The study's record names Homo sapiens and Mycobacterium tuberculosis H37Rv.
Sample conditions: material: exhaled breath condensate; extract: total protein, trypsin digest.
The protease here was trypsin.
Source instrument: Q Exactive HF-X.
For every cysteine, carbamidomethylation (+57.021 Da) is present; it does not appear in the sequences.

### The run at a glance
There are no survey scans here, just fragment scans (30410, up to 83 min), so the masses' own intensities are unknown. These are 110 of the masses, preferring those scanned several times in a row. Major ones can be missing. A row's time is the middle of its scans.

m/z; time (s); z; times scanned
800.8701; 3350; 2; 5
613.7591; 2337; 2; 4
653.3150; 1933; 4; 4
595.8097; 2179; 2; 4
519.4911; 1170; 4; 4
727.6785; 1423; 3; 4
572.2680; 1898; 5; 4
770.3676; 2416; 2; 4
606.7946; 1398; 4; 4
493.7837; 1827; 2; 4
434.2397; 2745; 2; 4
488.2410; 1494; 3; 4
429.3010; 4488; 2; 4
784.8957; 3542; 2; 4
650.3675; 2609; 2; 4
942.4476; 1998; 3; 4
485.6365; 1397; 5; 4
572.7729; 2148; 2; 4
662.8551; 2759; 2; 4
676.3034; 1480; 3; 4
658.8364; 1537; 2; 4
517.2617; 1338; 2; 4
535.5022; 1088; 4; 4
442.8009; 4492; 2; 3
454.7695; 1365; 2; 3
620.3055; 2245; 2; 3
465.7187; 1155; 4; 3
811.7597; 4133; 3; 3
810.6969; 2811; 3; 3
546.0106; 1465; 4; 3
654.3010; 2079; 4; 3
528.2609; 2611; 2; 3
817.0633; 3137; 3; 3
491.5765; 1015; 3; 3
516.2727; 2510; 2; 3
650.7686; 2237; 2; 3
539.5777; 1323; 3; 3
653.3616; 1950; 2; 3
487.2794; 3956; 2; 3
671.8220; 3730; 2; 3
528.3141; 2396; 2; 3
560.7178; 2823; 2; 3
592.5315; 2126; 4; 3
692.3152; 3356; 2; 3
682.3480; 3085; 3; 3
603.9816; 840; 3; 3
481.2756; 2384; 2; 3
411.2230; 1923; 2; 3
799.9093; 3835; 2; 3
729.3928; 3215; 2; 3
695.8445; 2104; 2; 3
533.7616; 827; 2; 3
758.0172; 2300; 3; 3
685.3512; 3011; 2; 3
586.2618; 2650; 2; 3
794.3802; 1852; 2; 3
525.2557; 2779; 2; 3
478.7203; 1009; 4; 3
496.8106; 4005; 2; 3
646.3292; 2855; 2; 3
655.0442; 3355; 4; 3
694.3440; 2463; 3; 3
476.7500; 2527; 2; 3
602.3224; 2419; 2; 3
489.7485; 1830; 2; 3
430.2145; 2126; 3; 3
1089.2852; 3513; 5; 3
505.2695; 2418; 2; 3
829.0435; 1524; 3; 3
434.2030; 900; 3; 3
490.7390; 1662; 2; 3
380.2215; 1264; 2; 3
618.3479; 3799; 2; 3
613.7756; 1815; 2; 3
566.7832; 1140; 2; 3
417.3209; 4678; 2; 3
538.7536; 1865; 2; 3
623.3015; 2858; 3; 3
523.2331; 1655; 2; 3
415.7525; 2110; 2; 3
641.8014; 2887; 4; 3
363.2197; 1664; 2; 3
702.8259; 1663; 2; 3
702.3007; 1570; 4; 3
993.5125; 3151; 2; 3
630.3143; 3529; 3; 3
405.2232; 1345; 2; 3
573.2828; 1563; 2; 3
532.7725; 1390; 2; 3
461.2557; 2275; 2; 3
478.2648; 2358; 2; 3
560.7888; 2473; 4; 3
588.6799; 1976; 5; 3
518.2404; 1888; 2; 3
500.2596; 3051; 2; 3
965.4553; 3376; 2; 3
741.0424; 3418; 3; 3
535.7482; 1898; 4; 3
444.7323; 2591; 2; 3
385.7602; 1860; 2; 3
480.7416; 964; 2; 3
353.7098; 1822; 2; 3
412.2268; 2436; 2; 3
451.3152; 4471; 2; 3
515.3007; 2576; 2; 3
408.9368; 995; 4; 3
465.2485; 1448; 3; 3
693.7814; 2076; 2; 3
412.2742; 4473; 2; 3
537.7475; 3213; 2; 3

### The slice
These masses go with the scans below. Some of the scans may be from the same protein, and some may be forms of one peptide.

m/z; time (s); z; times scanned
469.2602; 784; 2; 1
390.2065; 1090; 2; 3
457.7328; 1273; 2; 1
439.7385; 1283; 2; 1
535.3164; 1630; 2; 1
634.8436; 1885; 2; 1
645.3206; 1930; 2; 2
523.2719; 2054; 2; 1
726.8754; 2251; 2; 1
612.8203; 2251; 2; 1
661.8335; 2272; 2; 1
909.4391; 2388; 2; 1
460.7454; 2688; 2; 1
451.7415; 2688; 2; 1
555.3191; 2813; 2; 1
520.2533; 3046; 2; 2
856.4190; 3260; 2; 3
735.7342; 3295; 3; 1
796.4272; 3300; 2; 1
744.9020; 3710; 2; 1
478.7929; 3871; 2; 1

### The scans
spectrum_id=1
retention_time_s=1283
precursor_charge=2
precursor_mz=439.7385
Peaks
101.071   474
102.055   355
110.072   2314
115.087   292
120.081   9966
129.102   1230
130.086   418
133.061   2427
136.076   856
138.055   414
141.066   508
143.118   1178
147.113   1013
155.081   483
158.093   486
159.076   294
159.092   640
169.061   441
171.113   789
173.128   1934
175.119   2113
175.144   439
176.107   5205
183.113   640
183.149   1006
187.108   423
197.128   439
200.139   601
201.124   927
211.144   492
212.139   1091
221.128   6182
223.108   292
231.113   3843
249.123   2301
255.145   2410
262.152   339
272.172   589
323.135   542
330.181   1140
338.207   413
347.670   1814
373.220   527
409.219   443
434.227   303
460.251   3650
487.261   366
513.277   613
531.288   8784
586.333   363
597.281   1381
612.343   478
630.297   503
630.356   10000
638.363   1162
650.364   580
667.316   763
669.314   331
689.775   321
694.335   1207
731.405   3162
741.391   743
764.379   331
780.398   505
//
Best match: FTVASTPR
Reliability: 99%
From: Single-stranded DNA-binding protein (ssb, P9WGD5)
Marked peaks: y1 (175.119) | y2 (272.172) | y3 (373.220) | y4 (460.251) | y5 (531.288) | y6 (630.356) | y7 (731.405) | b2 (249.123) | y1-NH3 (158.093) | y2-NH3 (255.145) | y5-H2O (513.277) | y6-H2O (612.343) | b2-H2O (231.113) | b3-H2O (330.181) | a2 (221.128) | int. AS-H2O (141.066) | int. VA-CO (143.118) | int. AS (159.076) | int. VA (171.113) | int. TV-CO (173.128) | int. TV-H2O (183.113) | int. TV (201.124) | imm. F (120.081)

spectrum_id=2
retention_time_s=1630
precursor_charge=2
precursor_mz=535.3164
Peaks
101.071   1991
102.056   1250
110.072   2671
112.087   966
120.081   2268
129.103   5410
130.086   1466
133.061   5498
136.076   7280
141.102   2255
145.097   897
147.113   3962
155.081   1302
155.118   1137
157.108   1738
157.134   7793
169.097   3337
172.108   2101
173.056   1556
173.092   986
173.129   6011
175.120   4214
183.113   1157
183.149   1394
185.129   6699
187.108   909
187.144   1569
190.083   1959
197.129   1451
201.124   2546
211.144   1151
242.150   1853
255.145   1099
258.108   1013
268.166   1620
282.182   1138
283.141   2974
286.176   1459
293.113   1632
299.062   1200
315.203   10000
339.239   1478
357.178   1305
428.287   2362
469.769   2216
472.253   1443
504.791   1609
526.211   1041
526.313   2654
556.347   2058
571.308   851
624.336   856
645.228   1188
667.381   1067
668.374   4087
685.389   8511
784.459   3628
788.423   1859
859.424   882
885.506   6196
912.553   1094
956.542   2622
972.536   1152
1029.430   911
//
Best match: LATVEQLPAK
Reliability: 99%
From: Decaprenylphosphoryl-beta-D-ribose oxidase (dprE1, P9WJF1)
Marked peaks: y1 (147.113) | y3 (315.203) | y4 (428.287) | y5 (556.347) | y6 (685.389) | y7 (784.459) | y8 (885.506) | y9 (956.542) | b2 (185.129) | b3 (286.176) | y1-H2O (129.103) | y1-NH3 (130.086) | y2-NH3 (201.124) | y6-H2O (667.381) | y9-H2O²⁺ (469.769) | b3-H2O (268.166) | b6-H2O (624.336) | a2 (157.134) | precursor-H2O²⁺ (526.313) | int. PA-CO (141.102) | int. AT-CO (145.097) | int. AT-H2O (155.081) | int. PA (169.097) | int. AT (173.092) | int. LP-CO (183.149) | int. LP (211.144) | int. QL (242.150) | int. EQ (258.108) | int. LPA (282.182) | int. VEQ (357.178) | imm. Q (101.071) | imm. E (102.056)

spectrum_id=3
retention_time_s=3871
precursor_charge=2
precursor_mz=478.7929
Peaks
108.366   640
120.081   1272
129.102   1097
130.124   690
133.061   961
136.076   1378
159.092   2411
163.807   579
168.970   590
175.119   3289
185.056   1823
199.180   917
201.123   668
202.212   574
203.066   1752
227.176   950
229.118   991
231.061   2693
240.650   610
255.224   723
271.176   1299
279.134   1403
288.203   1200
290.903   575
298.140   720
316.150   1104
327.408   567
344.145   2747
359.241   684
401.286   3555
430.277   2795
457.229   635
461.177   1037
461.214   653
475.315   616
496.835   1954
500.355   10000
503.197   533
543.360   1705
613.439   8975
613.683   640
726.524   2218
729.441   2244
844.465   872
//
Best match: DDLLVLLR
Reliability: 99%
From: Zinc chaperone Rv0106 (Rv0106, P9WPI5)
Marked peaks: y1 (175.119) | y2 (288.203) | y3 (401.286) | y4 (500.355) | y5 (613.439) | y6 (726.524) | b2 (231.061) | b3 (344.145) | b4 (457.229) | y2-NH3 (271.176) | a2 (203.066) | a3 (316.150) | int. LL-CO (199.180) | int. DL-CO (201.123) | int. LL (227.176) | int. DL (229.118)

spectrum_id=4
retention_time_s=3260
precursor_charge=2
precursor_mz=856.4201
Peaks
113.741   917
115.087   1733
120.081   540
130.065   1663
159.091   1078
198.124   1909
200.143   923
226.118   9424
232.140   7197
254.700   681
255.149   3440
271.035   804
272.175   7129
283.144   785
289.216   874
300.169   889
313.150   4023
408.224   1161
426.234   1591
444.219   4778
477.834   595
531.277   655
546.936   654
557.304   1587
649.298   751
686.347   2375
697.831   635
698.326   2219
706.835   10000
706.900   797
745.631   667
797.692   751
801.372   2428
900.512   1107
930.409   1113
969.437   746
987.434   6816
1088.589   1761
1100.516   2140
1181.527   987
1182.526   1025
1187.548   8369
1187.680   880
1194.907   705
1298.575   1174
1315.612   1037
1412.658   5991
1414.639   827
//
Best match: WLPQSLGEDELPDGR
Reliability: 99%
From: Zinc chaperone Rv0106 (Rv0106, P9WPI5)
Marked peaks: y2 (232.140) | y4 (444.219) | y5 (557.304) | y6 (686.347) | y7 (801.372) | y8 (930.409) | y9 (987.434) | y10 (1100.516) | y11 (1187.548) | y12 (1315.612) | y13 (1412.658) | y13²⁺ (706.835) | b2 (300.169) | y9-H2O (969.437) | y12-NH3 (1298.575) | y12-H2O²⁺ (649.298) | y13-H2O²⁺ (697.831) | y13-NH3²⁺ (698.326) | a2 (272.175) | int. PQ-CO (198.124) | int. PQ (226.118) | int. PQS (313.150) | int. LPQS (426.234) | imm. W (159.091)

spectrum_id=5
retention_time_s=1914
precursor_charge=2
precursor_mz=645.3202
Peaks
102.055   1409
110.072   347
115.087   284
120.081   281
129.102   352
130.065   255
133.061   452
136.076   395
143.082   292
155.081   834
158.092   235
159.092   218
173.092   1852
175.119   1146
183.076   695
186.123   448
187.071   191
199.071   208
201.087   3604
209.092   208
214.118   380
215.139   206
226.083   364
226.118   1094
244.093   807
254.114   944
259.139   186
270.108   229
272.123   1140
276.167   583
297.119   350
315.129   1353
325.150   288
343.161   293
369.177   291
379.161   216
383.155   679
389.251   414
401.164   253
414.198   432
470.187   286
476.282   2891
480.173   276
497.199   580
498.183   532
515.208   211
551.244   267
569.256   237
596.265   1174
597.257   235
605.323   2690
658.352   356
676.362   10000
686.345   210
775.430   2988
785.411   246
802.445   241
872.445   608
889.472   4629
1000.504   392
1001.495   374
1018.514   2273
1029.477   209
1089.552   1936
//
Best match: EAAENVAESLTR
Reliability: 99%
From: Single-stranded DNA-binding protein (ssb, P9WGD5)
Marked peaks: y1 (175.119) | y2 (276.167) | y3 (389.251) | y4 (476.282) | y5 (605.323) | y6 (676.362) | y7 (775.430) | y8 (889.472) | y9 (1018.514) | y10 (1089.552) | b2 (201.087) | b3 (272.123) | b4 (401.164) | b5 (515.208) | y1-NH3 (158.092) | y2-NH3 (259.139) | y6-H2O (658.352) | y8-NH3 (872.445) | y9-H2O (1000.504) | y9-NH3 (1001.495) | b2-H2O (183.076) | b3-H2O (254.114) | b4-H2O (383.155) | b5-H2O (497.199) | b5-NH3 (498.183) | b6-H2O (596.265) | b6-NH3 (597.257) | a1 (102.055) | a2 (173.092) | int. AA-CO (115.087) | int. AA (143.082) | int. NV-CO (186.123) | int. NV (214.118) | int. LT (215.139) | int. EN-H2O (226.083) | int. EN (244.093) | int. AEN-H2O (297.119) | int. AEN (315.129) | int. ENV-H2O (325.150) | int. ENV (343.161) | int. AENV (414.198)

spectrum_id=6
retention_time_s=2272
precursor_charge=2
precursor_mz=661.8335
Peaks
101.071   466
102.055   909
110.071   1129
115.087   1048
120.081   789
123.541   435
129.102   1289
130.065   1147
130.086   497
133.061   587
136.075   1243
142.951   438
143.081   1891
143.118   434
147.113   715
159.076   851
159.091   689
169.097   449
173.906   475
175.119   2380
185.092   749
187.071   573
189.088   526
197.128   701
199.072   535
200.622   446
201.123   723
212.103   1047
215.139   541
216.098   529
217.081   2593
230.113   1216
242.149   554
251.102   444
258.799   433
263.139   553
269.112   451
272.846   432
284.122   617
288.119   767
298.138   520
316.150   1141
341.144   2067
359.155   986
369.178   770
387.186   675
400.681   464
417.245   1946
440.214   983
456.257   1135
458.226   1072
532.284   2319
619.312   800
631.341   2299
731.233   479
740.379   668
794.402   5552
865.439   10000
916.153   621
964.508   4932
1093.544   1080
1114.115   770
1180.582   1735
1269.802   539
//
Best match: AASEVAYVDLER
Reliability: 99%
From: Zinc chaperone Rv0106 (Rv0106, P9WPI5)
Marked peaks: y1 (175.119) | y3 (417.245) | y5 (631.341) | y6 (794.402) | y7 (865.439) | y8 (964.508) | y9 (1093.544) | y10 (1180.582) | b2 (143.081) | b3 (230.113) | b4 (359.155) | b5 (458.226) | b3-H2O (212.103) | b4-H2O (341.144) | b5-H2O (440.214) | a2 (115.087) | int. AS (159.076) | int. SE-CO (189.088) | int. SE-H2O (199.072) | int. SE (217.081) | int. YV (263.139) | int. ASE (288.119) | int. SEV-H2O (298.138) | int. SEV (316.150) | int. ASEV (387.186) | imm. E (102.055) | imm. Y (136.075)

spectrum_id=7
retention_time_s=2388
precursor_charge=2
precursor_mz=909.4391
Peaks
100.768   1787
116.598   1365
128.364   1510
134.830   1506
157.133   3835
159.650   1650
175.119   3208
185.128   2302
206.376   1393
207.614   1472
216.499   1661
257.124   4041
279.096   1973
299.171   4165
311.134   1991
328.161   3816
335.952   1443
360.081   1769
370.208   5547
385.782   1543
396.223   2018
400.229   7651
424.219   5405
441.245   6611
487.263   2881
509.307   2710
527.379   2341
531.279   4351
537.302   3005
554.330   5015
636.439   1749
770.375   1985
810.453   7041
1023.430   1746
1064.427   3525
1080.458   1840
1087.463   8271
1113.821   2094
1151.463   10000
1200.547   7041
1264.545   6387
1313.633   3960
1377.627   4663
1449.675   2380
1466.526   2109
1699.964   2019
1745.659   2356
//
Best match: ALNAALLSDDEM(ox)ASPQR
Reliability: 99%
From: Zinc chaperone Rv0106 (Rv0106, P9WPI5)
Marked peaks: y1 (175.119) | y3 (400.229) | y4 (487.263) | y9 (1064.427) | y10 (1151.463) | y11 (1264.545) | y12 (1377.627) | b2 (185.128) | b3 (299.171) | b4 (370.208) | b5 (441.245) | b6 (554.330) | y7-CH4SO (770.375) | y10-CH4SO (1087.463) | y11-CH4SO (1200.547) | y12-CH4SO (1313.633) | b5-NH3 (424.219) | b6-NH3 (537.302) | a2 (157.133) | int. NAA (257.124)

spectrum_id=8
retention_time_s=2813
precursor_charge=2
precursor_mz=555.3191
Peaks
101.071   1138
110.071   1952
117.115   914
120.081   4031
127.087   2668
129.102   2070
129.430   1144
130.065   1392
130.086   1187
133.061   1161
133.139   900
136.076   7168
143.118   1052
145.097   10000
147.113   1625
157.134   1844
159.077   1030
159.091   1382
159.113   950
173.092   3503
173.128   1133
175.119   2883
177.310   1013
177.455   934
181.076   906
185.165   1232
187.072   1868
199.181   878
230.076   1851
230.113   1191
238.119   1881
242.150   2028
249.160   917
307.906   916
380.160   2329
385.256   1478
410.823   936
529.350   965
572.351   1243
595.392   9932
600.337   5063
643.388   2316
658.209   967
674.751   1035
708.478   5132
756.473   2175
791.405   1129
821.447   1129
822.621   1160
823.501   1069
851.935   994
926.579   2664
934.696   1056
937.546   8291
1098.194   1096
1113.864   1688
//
Best match: TAGGDLPLPLR
Reliability: 99%
From: 5-formyltetrahydrofolate cyclo-ligase (Rv0992c, O05575)
Marked peaks: y1 (175.119) | y3 (385.256) | y5 (595.392) | y6 (708.478) | y7 (823.501) | y9 (937.546) | b2 (173.092) | b3 (230.113) | a2 (145.097) | int. GGD (230.076)
Probably co-isolated: IAGILAVQAVR, charge 2, m/z 555.85; its peaks: b3 (242.150) | y5 (572.351) | y6 (643.388) | y7 (756.473) | y9 (926.579)

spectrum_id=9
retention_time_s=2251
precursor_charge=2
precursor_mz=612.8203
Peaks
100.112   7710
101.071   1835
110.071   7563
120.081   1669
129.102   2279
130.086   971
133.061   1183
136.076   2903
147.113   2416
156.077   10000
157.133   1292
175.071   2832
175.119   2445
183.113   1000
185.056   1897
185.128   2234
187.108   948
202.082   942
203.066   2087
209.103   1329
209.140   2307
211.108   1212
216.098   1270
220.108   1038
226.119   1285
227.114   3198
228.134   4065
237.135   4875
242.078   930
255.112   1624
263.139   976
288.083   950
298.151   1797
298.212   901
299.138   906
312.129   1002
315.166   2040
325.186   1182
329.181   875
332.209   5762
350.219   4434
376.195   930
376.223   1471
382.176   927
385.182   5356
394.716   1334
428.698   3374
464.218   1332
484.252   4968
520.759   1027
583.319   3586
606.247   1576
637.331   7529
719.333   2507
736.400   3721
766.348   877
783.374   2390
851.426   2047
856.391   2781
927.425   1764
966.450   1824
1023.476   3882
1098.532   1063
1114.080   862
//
Best match: LALAHLDDNSR
Reliability: 99%
From: Zinc chaperone Rv0106 (Rv0106, P9WPI5)
Marked peaks: y1 (175.119) | y3 (376.195) | y5 (606.247) | y6 (719.333) | y7 (856.391) | y7²⁺ (428.698) | y8 (927.425) | y8²⁺ (464.218) | y9²⁺ (520.759) | b2 (185.128) | b3 (298.212) | y9-NH3 (1023.476) | a2 (157.133) | imm. H (110.071)

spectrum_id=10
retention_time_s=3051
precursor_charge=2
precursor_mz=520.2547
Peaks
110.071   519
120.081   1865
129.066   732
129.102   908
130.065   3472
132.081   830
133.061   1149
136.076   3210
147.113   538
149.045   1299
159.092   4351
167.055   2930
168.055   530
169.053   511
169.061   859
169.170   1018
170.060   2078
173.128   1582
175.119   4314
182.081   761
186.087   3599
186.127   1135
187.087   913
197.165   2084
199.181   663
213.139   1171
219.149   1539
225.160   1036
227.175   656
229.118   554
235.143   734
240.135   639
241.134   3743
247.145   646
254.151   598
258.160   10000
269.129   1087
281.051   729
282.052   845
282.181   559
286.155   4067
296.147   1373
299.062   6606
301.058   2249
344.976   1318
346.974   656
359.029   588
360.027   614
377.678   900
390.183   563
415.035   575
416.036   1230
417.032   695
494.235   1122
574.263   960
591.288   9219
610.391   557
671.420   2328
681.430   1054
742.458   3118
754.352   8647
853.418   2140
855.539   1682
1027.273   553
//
Best match: WVYPFGDR
Reliability: 99%
From: Zinc chaperone Rv0106 (Rv0106, P9WPI5)
Marked peaks: y1 (175.119) | y4 (494.235) | y5 (591.288) | y5²⁺ (296.147) | y6 (754.352) | y6²⁺ (377.678) | y7 (853.418) | b2 (286.155) | y5-NH3 (574.263) | a2 (258.160) | imm. F (120.081) | imm. Y (136.076) | imm. W (159.092)

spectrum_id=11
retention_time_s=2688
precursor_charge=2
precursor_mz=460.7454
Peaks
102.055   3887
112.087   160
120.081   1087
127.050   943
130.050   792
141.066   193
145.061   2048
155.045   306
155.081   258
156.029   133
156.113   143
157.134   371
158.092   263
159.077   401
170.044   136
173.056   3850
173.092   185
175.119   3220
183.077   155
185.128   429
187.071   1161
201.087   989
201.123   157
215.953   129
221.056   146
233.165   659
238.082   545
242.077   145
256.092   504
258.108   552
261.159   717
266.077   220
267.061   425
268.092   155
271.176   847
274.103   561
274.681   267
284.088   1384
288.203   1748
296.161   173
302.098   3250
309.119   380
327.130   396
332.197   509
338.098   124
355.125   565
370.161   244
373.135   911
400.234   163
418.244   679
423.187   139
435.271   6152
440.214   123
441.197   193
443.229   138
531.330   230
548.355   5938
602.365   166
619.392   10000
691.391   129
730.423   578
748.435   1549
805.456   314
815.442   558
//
Best match: DGEALFLR
Reliability: 99%
From: Single-stranded DNA-binding protein (ssb, P9WGD5)
Marked peaks: y1 (175.119) | y2 (288.203) | y3 (435.271) | y4 (548.355) | y4²⁺ (274.681) | y5 (619.392) | y6 (748.435) | y7 (805.456) | b2 (173.056) | b3 (302.098) | b4 (373.135) | y1-NH3 (158.092) | y2-NH3 (271.176) | y3-NH3 (418.244) | y4-NH3 (531.330) | y5-NH3 (602.365) | y6-H2O (730.423) | b2-H2O (155.045) | b3-H2O (284.088) | b4-H2O (355.125) | a2 (145.061) | a3 (274.103) | int. AL-CO (157.134) | int. GE-CO (159.077) | int. EA-CO (173.092) | int. EA-H2O (183.077) | int. AL (185.128) | int. GE (187.071) | int. EA (201.087) | int. LF-CO (233.165) | int. GEA (258.108) | int. LF (261.159) | int. ALF (332.197) | imm. E (102.055) | imm. R-NH3 (112.087) | imm. F (120.081)

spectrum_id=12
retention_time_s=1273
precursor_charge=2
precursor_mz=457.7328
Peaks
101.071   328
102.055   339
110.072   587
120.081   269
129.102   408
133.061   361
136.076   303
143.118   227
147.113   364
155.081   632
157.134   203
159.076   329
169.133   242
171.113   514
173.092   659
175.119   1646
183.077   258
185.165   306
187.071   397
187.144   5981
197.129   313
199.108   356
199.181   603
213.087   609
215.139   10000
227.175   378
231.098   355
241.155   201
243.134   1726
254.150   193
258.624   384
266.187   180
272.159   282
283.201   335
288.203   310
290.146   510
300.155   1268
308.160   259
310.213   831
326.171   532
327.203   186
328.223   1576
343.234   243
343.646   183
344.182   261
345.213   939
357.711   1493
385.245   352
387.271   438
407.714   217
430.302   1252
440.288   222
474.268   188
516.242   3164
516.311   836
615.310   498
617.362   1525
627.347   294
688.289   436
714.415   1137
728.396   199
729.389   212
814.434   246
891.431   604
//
Best match: ADLVPEDR
Reliability: 98%
From: Uncharacterized protein Rv2895c (Rv2895c, P9WL31)
Marked peaks: y1 (175.119) | y2 (290.146) | y4 (516.242) | y4²⁺ (258.624) | y5 (615.310) | y5²⁺ (308.160) | y6 (728.396) | b2 (187.071) | b3 (300.155) | a2 (159.076) | a3 (272.159) | imm. E (102.055)
Probably co-isolated: EAPTEVIR, charge 2, m/z 457.75; its peaks: y2 (288.203) | y3 (387.271) | y4 (516.311) | y5 (617.362) | y6 (714.415)

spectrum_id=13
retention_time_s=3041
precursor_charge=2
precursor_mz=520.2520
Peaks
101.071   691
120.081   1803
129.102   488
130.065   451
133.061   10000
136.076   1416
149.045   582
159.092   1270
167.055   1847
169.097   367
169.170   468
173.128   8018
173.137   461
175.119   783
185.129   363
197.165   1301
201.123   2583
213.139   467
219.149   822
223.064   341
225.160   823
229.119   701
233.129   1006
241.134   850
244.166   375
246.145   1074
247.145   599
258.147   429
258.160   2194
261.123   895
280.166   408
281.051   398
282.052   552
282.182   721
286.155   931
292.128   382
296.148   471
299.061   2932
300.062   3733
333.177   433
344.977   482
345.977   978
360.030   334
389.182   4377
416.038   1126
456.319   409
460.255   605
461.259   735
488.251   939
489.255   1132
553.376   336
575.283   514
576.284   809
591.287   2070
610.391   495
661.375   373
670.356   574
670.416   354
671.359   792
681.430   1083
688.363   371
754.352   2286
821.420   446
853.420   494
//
Same precursor as scan 10 and at about the same time. Recurring here: scan 10's b2, y1, y5, y5²⁺, y6 and y7.
Best match: WVYPFGDR
Reliability: 95%
From: Zinc chaperone Rv0106 (Rv0106, P9WPI5)
Marked peaks: y1 (175.119) | y5 (591.287) | y5²⁺ (296.148) | y6 (754.352) | y7 (853.420) | b2 (286.155) | a2 (258.160) | imm. F (120.081) | imm. Y (136.076) | imm. W (159.092)

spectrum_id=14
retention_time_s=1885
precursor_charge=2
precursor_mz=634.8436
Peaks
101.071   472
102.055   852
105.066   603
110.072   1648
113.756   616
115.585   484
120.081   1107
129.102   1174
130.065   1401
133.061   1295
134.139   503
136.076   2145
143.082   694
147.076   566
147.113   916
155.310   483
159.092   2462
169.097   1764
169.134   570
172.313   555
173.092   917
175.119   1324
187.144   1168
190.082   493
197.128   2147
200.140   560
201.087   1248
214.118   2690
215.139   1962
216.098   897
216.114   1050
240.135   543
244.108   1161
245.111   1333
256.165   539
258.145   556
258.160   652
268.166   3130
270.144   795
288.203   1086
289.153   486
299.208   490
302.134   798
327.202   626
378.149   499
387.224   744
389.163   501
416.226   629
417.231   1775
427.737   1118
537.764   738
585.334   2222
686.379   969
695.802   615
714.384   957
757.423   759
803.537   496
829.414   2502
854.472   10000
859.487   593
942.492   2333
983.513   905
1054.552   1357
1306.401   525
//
Best match: LTAEPATPAELR
Reliability: 99%
From: Possible alanine and proline rich membrane protein (Rv2473, O53200)
Marked peaks: y1 (175.119) | y2 (288.203) | y5 (585.334) | y6 (686.379) | y7 (757.423) | y8 (854.472) | y8²⁺ (427.737) | y9 (983.513) | y10 (1054.552) | b2 (215.139) | b2-H2O (197.128) | b3-H2O (268.166) | a2 (187.144) | int. PAT (270.144) | int. TAE (302.134) | imm. E (102.055)

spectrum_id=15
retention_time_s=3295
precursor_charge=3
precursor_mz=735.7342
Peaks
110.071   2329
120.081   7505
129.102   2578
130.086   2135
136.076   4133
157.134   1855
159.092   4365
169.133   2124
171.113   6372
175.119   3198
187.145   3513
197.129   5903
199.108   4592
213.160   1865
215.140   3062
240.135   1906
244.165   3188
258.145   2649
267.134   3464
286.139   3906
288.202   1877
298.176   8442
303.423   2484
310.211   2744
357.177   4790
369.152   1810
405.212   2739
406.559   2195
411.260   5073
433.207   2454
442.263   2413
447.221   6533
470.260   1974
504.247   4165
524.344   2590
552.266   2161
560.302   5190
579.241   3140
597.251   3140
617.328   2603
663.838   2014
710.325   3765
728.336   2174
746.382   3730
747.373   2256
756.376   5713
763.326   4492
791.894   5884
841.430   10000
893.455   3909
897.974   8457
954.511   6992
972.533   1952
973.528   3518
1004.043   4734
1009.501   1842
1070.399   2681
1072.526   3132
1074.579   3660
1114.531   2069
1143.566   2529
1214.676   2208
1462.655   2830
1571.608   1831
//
Best match: TPVILVAGQDHTDEVTGALLR
Reliability: 99%
From: Zinc chaperone Rv0106 (Rv0106, P9WPI5)
Marked peaks: y1 (175.119) | y2 (288.202) | y9 (973.528) | y10 (1074.579) | y12²⁺ (663.838) | y14²⁺ (756.376) | y15²⁺ (791.894) | y16²⁺ (841.430) | y17²⁺ (897.974) | y18²⁺ (954.511) | y19²⁺ (1004.043) | b2 (199.108) | b3 (298.176) | b4 (411.260) | b5 (524.344) | y14-H2O²⁺ (747.373) | a2 (171.113) | int. VTG-H2O (240.135) | int. VTG (258.145) | int. PVI (310.211) | imm. H (110.071)

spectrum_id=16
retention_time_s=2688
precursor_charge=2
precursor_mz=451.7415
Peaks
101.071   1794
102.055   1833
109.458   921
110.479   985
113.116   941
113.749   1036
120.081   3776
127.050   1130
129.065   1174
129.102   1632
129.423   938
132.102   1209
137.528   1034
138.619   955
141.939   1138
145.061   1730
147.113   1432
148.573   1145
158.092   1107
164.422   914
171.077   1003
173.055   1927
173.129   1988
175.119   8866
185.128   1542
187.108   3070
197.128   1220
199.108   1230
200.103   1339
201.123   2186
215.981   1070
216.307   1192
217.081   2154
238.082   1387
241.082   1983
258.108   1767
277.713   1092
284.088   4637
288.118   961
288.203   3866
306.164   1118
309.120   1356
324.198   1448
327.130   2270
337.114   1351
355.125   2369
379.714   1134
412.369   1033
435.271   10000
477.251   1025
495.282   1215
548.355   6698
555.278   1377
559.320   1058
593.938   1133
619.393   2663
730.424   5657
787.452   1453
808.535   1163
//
Against scan 11, this peptide measures about 18.01 Da lighter. Recurring here: that scan's b2, y1, y2, y3, y4 and y5. Moved by the same mass: that scan's b3 to 284.088, b4 to 355.125, y6 to 730.424, y7 to 787.452.
Best match: DGE(-h2o)ALFLR
Reliability: 90%
From: Single-stranded DNA-binding protein (ssb, P9WGD5)
Marked peaks: y1 (175.119) | y2 (288.203) | y3 (435.271) | y4 (548.355) | y5 (619.393) | y6 (730.424) | y7 (787.452) | b2 (173.055) | b3 (284.088) | b4 (355.125) | y1-NH3 (158.092) | b4-H2O (337.114) | a2 (145.061) | a4 (327.130) | int. AL (185.128) | imm. F (120.081)

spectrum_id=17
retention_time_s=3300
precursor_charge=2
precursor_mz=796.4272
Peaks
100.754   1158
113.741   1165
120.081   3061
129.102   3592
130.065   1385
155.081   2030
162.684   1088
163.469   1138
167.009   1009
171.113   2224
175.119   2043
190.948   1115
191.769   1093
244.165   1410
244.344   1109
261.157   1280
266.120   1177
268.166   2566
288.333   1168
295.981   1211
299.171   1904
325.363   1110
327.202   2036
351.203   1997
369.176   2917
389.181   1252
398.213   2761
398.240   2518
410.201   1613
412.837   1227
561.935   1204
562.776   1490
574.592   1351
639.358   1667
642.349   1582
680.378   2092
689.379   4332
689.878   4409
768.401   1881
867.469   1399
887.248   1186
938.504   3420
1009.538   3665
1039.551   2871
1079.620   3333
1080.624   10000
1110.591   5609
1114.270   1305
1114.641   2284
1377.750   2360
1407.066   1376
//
Best match: (ac)-TAPGLTAAVEGIAHNK
Reliability: 99%
From: Iron-sulfur cluster assembly SufBD family protein Rv1462 (Rv1462, P9WFP5) (or a close relative)
Marked peaks: y2 (261.157) | y3 (398.213) | y6 (639.358) | y7 (768.401) | y8 (867.469) | y9 (938.504) | y10 (1009.538) | y11 (1110.591) | y14 (1377.750) | y14²⁺ (689.379) | b4 (369.176) | y1-H2O (129.102) | y14-H2O²⁺ (680.378) | int. PGL (268.166) | y14²⁺ M+1 (689.878)

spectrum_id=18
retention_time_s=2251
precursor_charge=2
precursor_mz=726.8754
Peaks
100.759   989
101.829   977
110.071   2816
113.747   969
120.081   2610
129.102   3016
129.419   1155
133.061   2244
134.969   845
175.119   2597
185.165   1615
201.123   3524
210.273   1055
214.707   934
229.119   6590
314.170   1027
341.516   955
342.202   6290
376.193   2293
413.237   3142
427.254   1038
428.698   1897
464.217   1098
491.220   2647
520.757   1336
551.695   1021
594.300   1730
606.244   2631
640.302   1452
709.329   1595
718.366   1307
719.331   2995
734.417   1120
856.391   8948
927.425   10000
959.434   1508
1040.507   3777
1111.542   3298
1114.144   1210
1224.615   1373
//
Relative to scan 9, the neutral mass is about 228.11 Da heavier. Shared peaks include scan 9's y3, y5, y6, y7, y7²⁺, y8, y8²⁺ and y9²⁺. Shifted by that mass: scan 9's b2 to 413.237 (b4 here).
Best match: VELALAHLDDNSR
Reliability: 99%
From: Zinc chaperone Rv0106 (Rv0106, P9WPI5)
Marked peaks: y1 (175.119) | y3 (376.193) | y4 (491.220) | y5 (606.244) | y6 (719.331) | y7 (856.391) | y7²⁺ (428.698) | y8 (927.425) | y8²⁺ (464.217) | y9 (1040.507) | y9²⁺ (520.757) | y10 (1111.542) | y11 (1224.615) | b2 (229.119) | b3 (342.202) | b4 (413.237) | b7 (734.417) | a2 (201.123) | precursor-NH3²⁺ (718.366) | int. ELA (314.170) | int. ELAL (427.254) | imm. H (110.071)

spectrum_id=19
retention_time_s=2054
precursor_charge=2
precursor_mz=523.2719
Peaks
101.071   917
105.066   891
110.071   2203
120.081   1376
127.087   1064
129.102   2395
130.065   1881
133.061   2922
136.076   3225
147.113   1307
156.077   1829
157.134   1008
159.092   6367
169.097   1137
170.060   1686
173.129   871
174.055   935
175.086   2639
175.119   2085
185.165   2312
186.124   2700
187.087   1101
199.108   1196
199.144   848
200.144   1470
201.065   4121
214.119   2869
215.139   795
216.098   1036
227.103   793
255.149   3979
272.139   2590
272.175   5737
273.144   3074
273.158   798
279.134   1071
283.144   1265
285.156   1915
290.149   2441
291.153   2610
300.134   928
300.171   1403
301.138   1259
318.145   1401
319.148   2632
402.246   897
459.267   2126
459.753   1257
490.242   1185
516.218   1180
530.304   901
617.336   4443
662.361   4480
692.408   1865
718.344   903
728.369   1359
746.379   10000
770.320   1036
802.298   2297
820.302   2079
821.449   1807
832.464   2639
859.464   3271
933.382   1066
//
Best match: WLESAGGGLR
Reliability: 90%
From: Zinc chaperone Rv0106 (Rv0106, P9WPI5)
Marked peaks: y1 (175.119) | y4 (402.246) | y5 (459.267) | y6 (530.304) | y7 (617.336) | y8 (746.379) | y9 (859.464) | b2 (300.171) | y8-H2O (728.369) | a2 (272.175) | int. SAG (216.098) | int. GGGL (285.156) | imm. W (159.092)

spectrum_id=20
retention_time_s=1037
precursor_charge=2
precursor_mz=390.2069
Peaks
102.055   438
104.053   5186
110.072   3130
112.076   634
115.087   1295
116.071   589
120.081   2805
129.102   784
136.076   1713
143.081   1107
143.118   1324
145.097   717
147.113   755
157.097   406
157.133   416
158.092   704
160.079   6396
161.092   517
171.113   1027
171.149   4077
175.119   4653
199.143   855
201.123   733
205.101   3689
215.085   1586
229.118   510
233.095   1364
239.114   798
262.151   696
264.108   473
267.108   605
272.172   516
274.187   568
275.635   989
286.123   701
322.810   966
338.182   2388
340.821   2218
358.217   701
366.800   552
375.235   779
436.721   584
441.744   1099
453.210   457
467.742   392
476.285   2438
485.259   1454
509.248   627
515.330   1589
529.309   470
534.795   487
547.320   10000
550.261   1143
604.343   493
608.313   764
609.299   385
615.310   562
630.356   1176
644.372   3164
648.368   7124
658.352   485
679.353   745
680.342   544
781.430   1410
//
Best match: MTATLSR
Reliability: 99%
From: Zinc chaperone Rv0106 (Rv0106, P9WPI5)
Marked peaks: y1 (175.119) | y2 (262.151) | y3 (375.235) | y4 (476.285) | y5 (547.320) | y6 (648.368) | b2 (233.095) | y1-NH3 (158.092) | y5-H2O (529.309) | y6-H2O (630.356) | b2-H2O (215.085) | b3-H2O (286.123) | a2 (205.101) | int. LS (201.123) | imm. M (104.053)

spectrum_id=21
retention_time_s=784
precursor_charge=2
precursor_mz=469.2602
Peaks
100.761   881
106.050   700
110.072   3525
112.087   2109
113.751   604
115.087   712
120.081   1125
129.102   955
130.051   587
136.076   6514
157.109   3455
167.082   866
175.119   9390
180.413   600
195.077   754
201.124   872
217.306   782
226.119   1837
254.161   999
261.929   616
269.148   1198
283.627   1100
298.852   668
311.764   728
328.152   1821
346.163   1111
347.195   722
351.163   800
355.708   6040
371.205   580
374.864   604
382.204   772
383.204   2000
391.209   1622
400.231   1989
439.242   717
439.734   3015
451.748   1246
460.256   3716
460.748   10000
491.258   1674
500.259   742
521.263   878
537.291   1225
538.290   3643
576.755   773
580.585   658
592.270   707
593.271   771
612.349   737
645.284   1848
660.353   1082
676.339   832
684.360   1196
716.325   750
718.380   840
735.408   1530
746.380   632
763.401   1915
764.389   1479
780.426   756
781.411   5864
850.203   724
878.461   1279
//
Best match: RPFHPQR
Reliability: 99%
From: Zinc chaperone Rv0106 (Rv0106, P9WPI5)
Marked peaks: y1 (175.119) | y3 (400.231) | y4 (537.291) | y4²⁺ (269.148) | y5 (684.360) | y6 (781.411) | y6²⁺ (391.209) | b2 (254.161) | b4 (538.290) | b6 (763.401) | b6²⁺ (382.204) | y1-H2O (157.109) | y3-NH3 (383.204) | y6-NH3 (764.389) | b4-NH3 (521.263) | b6-NH3 (746.380) | a6 (735.408) | precursor-H2O²⁺ (460.256) | precursor-NH3²⁺ (460.748) | int. PQ (226.119) | imm. H (110.072) | imm. R-NH3 (112.087) | imm. F (120.081)

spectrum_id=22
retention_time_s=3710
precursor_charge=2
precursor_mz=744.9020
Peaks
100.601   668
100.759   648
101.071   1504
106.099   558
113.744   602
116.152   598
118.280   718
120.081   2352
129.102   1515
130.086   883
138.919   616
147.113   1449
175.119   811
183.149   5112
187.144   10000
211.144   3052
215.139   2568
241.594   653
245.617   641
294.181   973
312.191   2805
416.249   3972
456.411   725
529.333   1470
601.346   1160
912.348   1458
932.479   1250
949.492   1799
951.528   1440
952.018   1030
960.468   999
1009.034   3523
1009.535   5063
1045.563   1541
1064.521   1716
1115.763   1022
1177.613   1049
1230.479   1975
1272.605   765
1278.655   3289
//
Best match: PLTLDSFADLPTAK
Reliability: 99%
From: Uncharacterized protein Rv2895c (Rv2895c, P9WL31)
Marked peaks: y1 (147.113) | y4 (416.249) | y5 (529.333) | y9 (949.492) | y10 (1064.521) | y11 (1177.613) | y12 (1278.655) | b2 (211.144) | b3 (312.191) | b9 (960.468) | y1-H2O (129.102) | y1-NH3 (130.086) | y9-NH3 (932.479) | b3-H2O (294.181) | a2 (183.149) | int. LT-CO (187.144) | int. LT (215.139) | imm. F (120.081)

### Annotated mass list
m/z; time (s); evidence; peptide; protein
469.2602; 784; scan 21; RPFHPQR; Rv0106
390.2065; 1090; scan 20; MTATLSR; Rv0106
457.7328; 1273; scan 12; ADLVPEDR; Rv2895c
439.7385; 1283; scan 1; FTVASTPR; ssb
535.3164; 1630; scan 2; LATVEQLPAK; dprE1
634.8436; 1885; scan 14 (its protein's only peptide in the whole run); LTAEPATPAELR; Possible alanine and proline rich membrane protein (O53200) (rests on one peptide)
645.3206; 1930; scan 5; EAAENVAESLTR; ssb
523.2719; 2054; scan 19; WLESAGGGLR; Rv0106
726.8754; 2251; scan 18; VELALAHLDDNSR; Rv0106
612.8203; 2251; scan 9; LALAHLDDNSR; Rv0106
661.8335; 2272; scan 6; AASEVAYVDLER; Rv0106
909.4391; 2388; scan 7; ALNAALLSDDEM(ox)ASPQR; Rv0106
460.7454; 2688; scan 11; DGEALFLR; ssb
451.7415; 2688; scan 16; DGE(-h2o)ALFLR; ssb
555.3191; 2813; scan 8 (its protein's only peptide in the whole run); TAGGDLPLPLR; 5-formyltetrahydrofolate cyclo-ligase (O05575) (rests on one peptide)
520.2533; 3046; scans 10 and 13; WVYPFGDR; Rv0106
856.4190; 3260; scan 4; WLPQSLGEDELPDGR; Rv0106
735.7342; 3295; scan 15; TPVILVAGQDHTDEVTGALLR; Rv0106
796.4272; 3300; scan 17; (ac)-TAPGLTAAVEGIAHNK; Rv1462 (or a close relative)
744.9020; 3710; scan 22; PLTLDSFADLPTAK; Rv2895c
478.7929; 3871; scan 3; DDLLVLLR; Rv0106

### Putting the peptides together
- Scans 1, 5, 11 and 16: 3 peptides of Single-stranded DNA-binding protein (ssb, P9WGD5). These scans cover residues 31-38, 49-56 and 62-73 of its 164 residues.
- Scans 3, 4, 6, 7, 9, 10, 13, 15, 18, 19, 20 and 21: 11 peptides of Zinc chaperone Rv0106 (Rv0106, P9WPI5). These scans cover residues 3-23, 42-48, 71-78, 140-154, 199-211, 244-250, 280-289, 301-312, 320-327 and 346-362 of its 398 residues.
- Scans 12 and 22: 2 peptides of Uncharacterized protein Rv2895c (Rv2895c, P9WL31). These scans cover residues 61-74 and 194-201 of its 283 residues.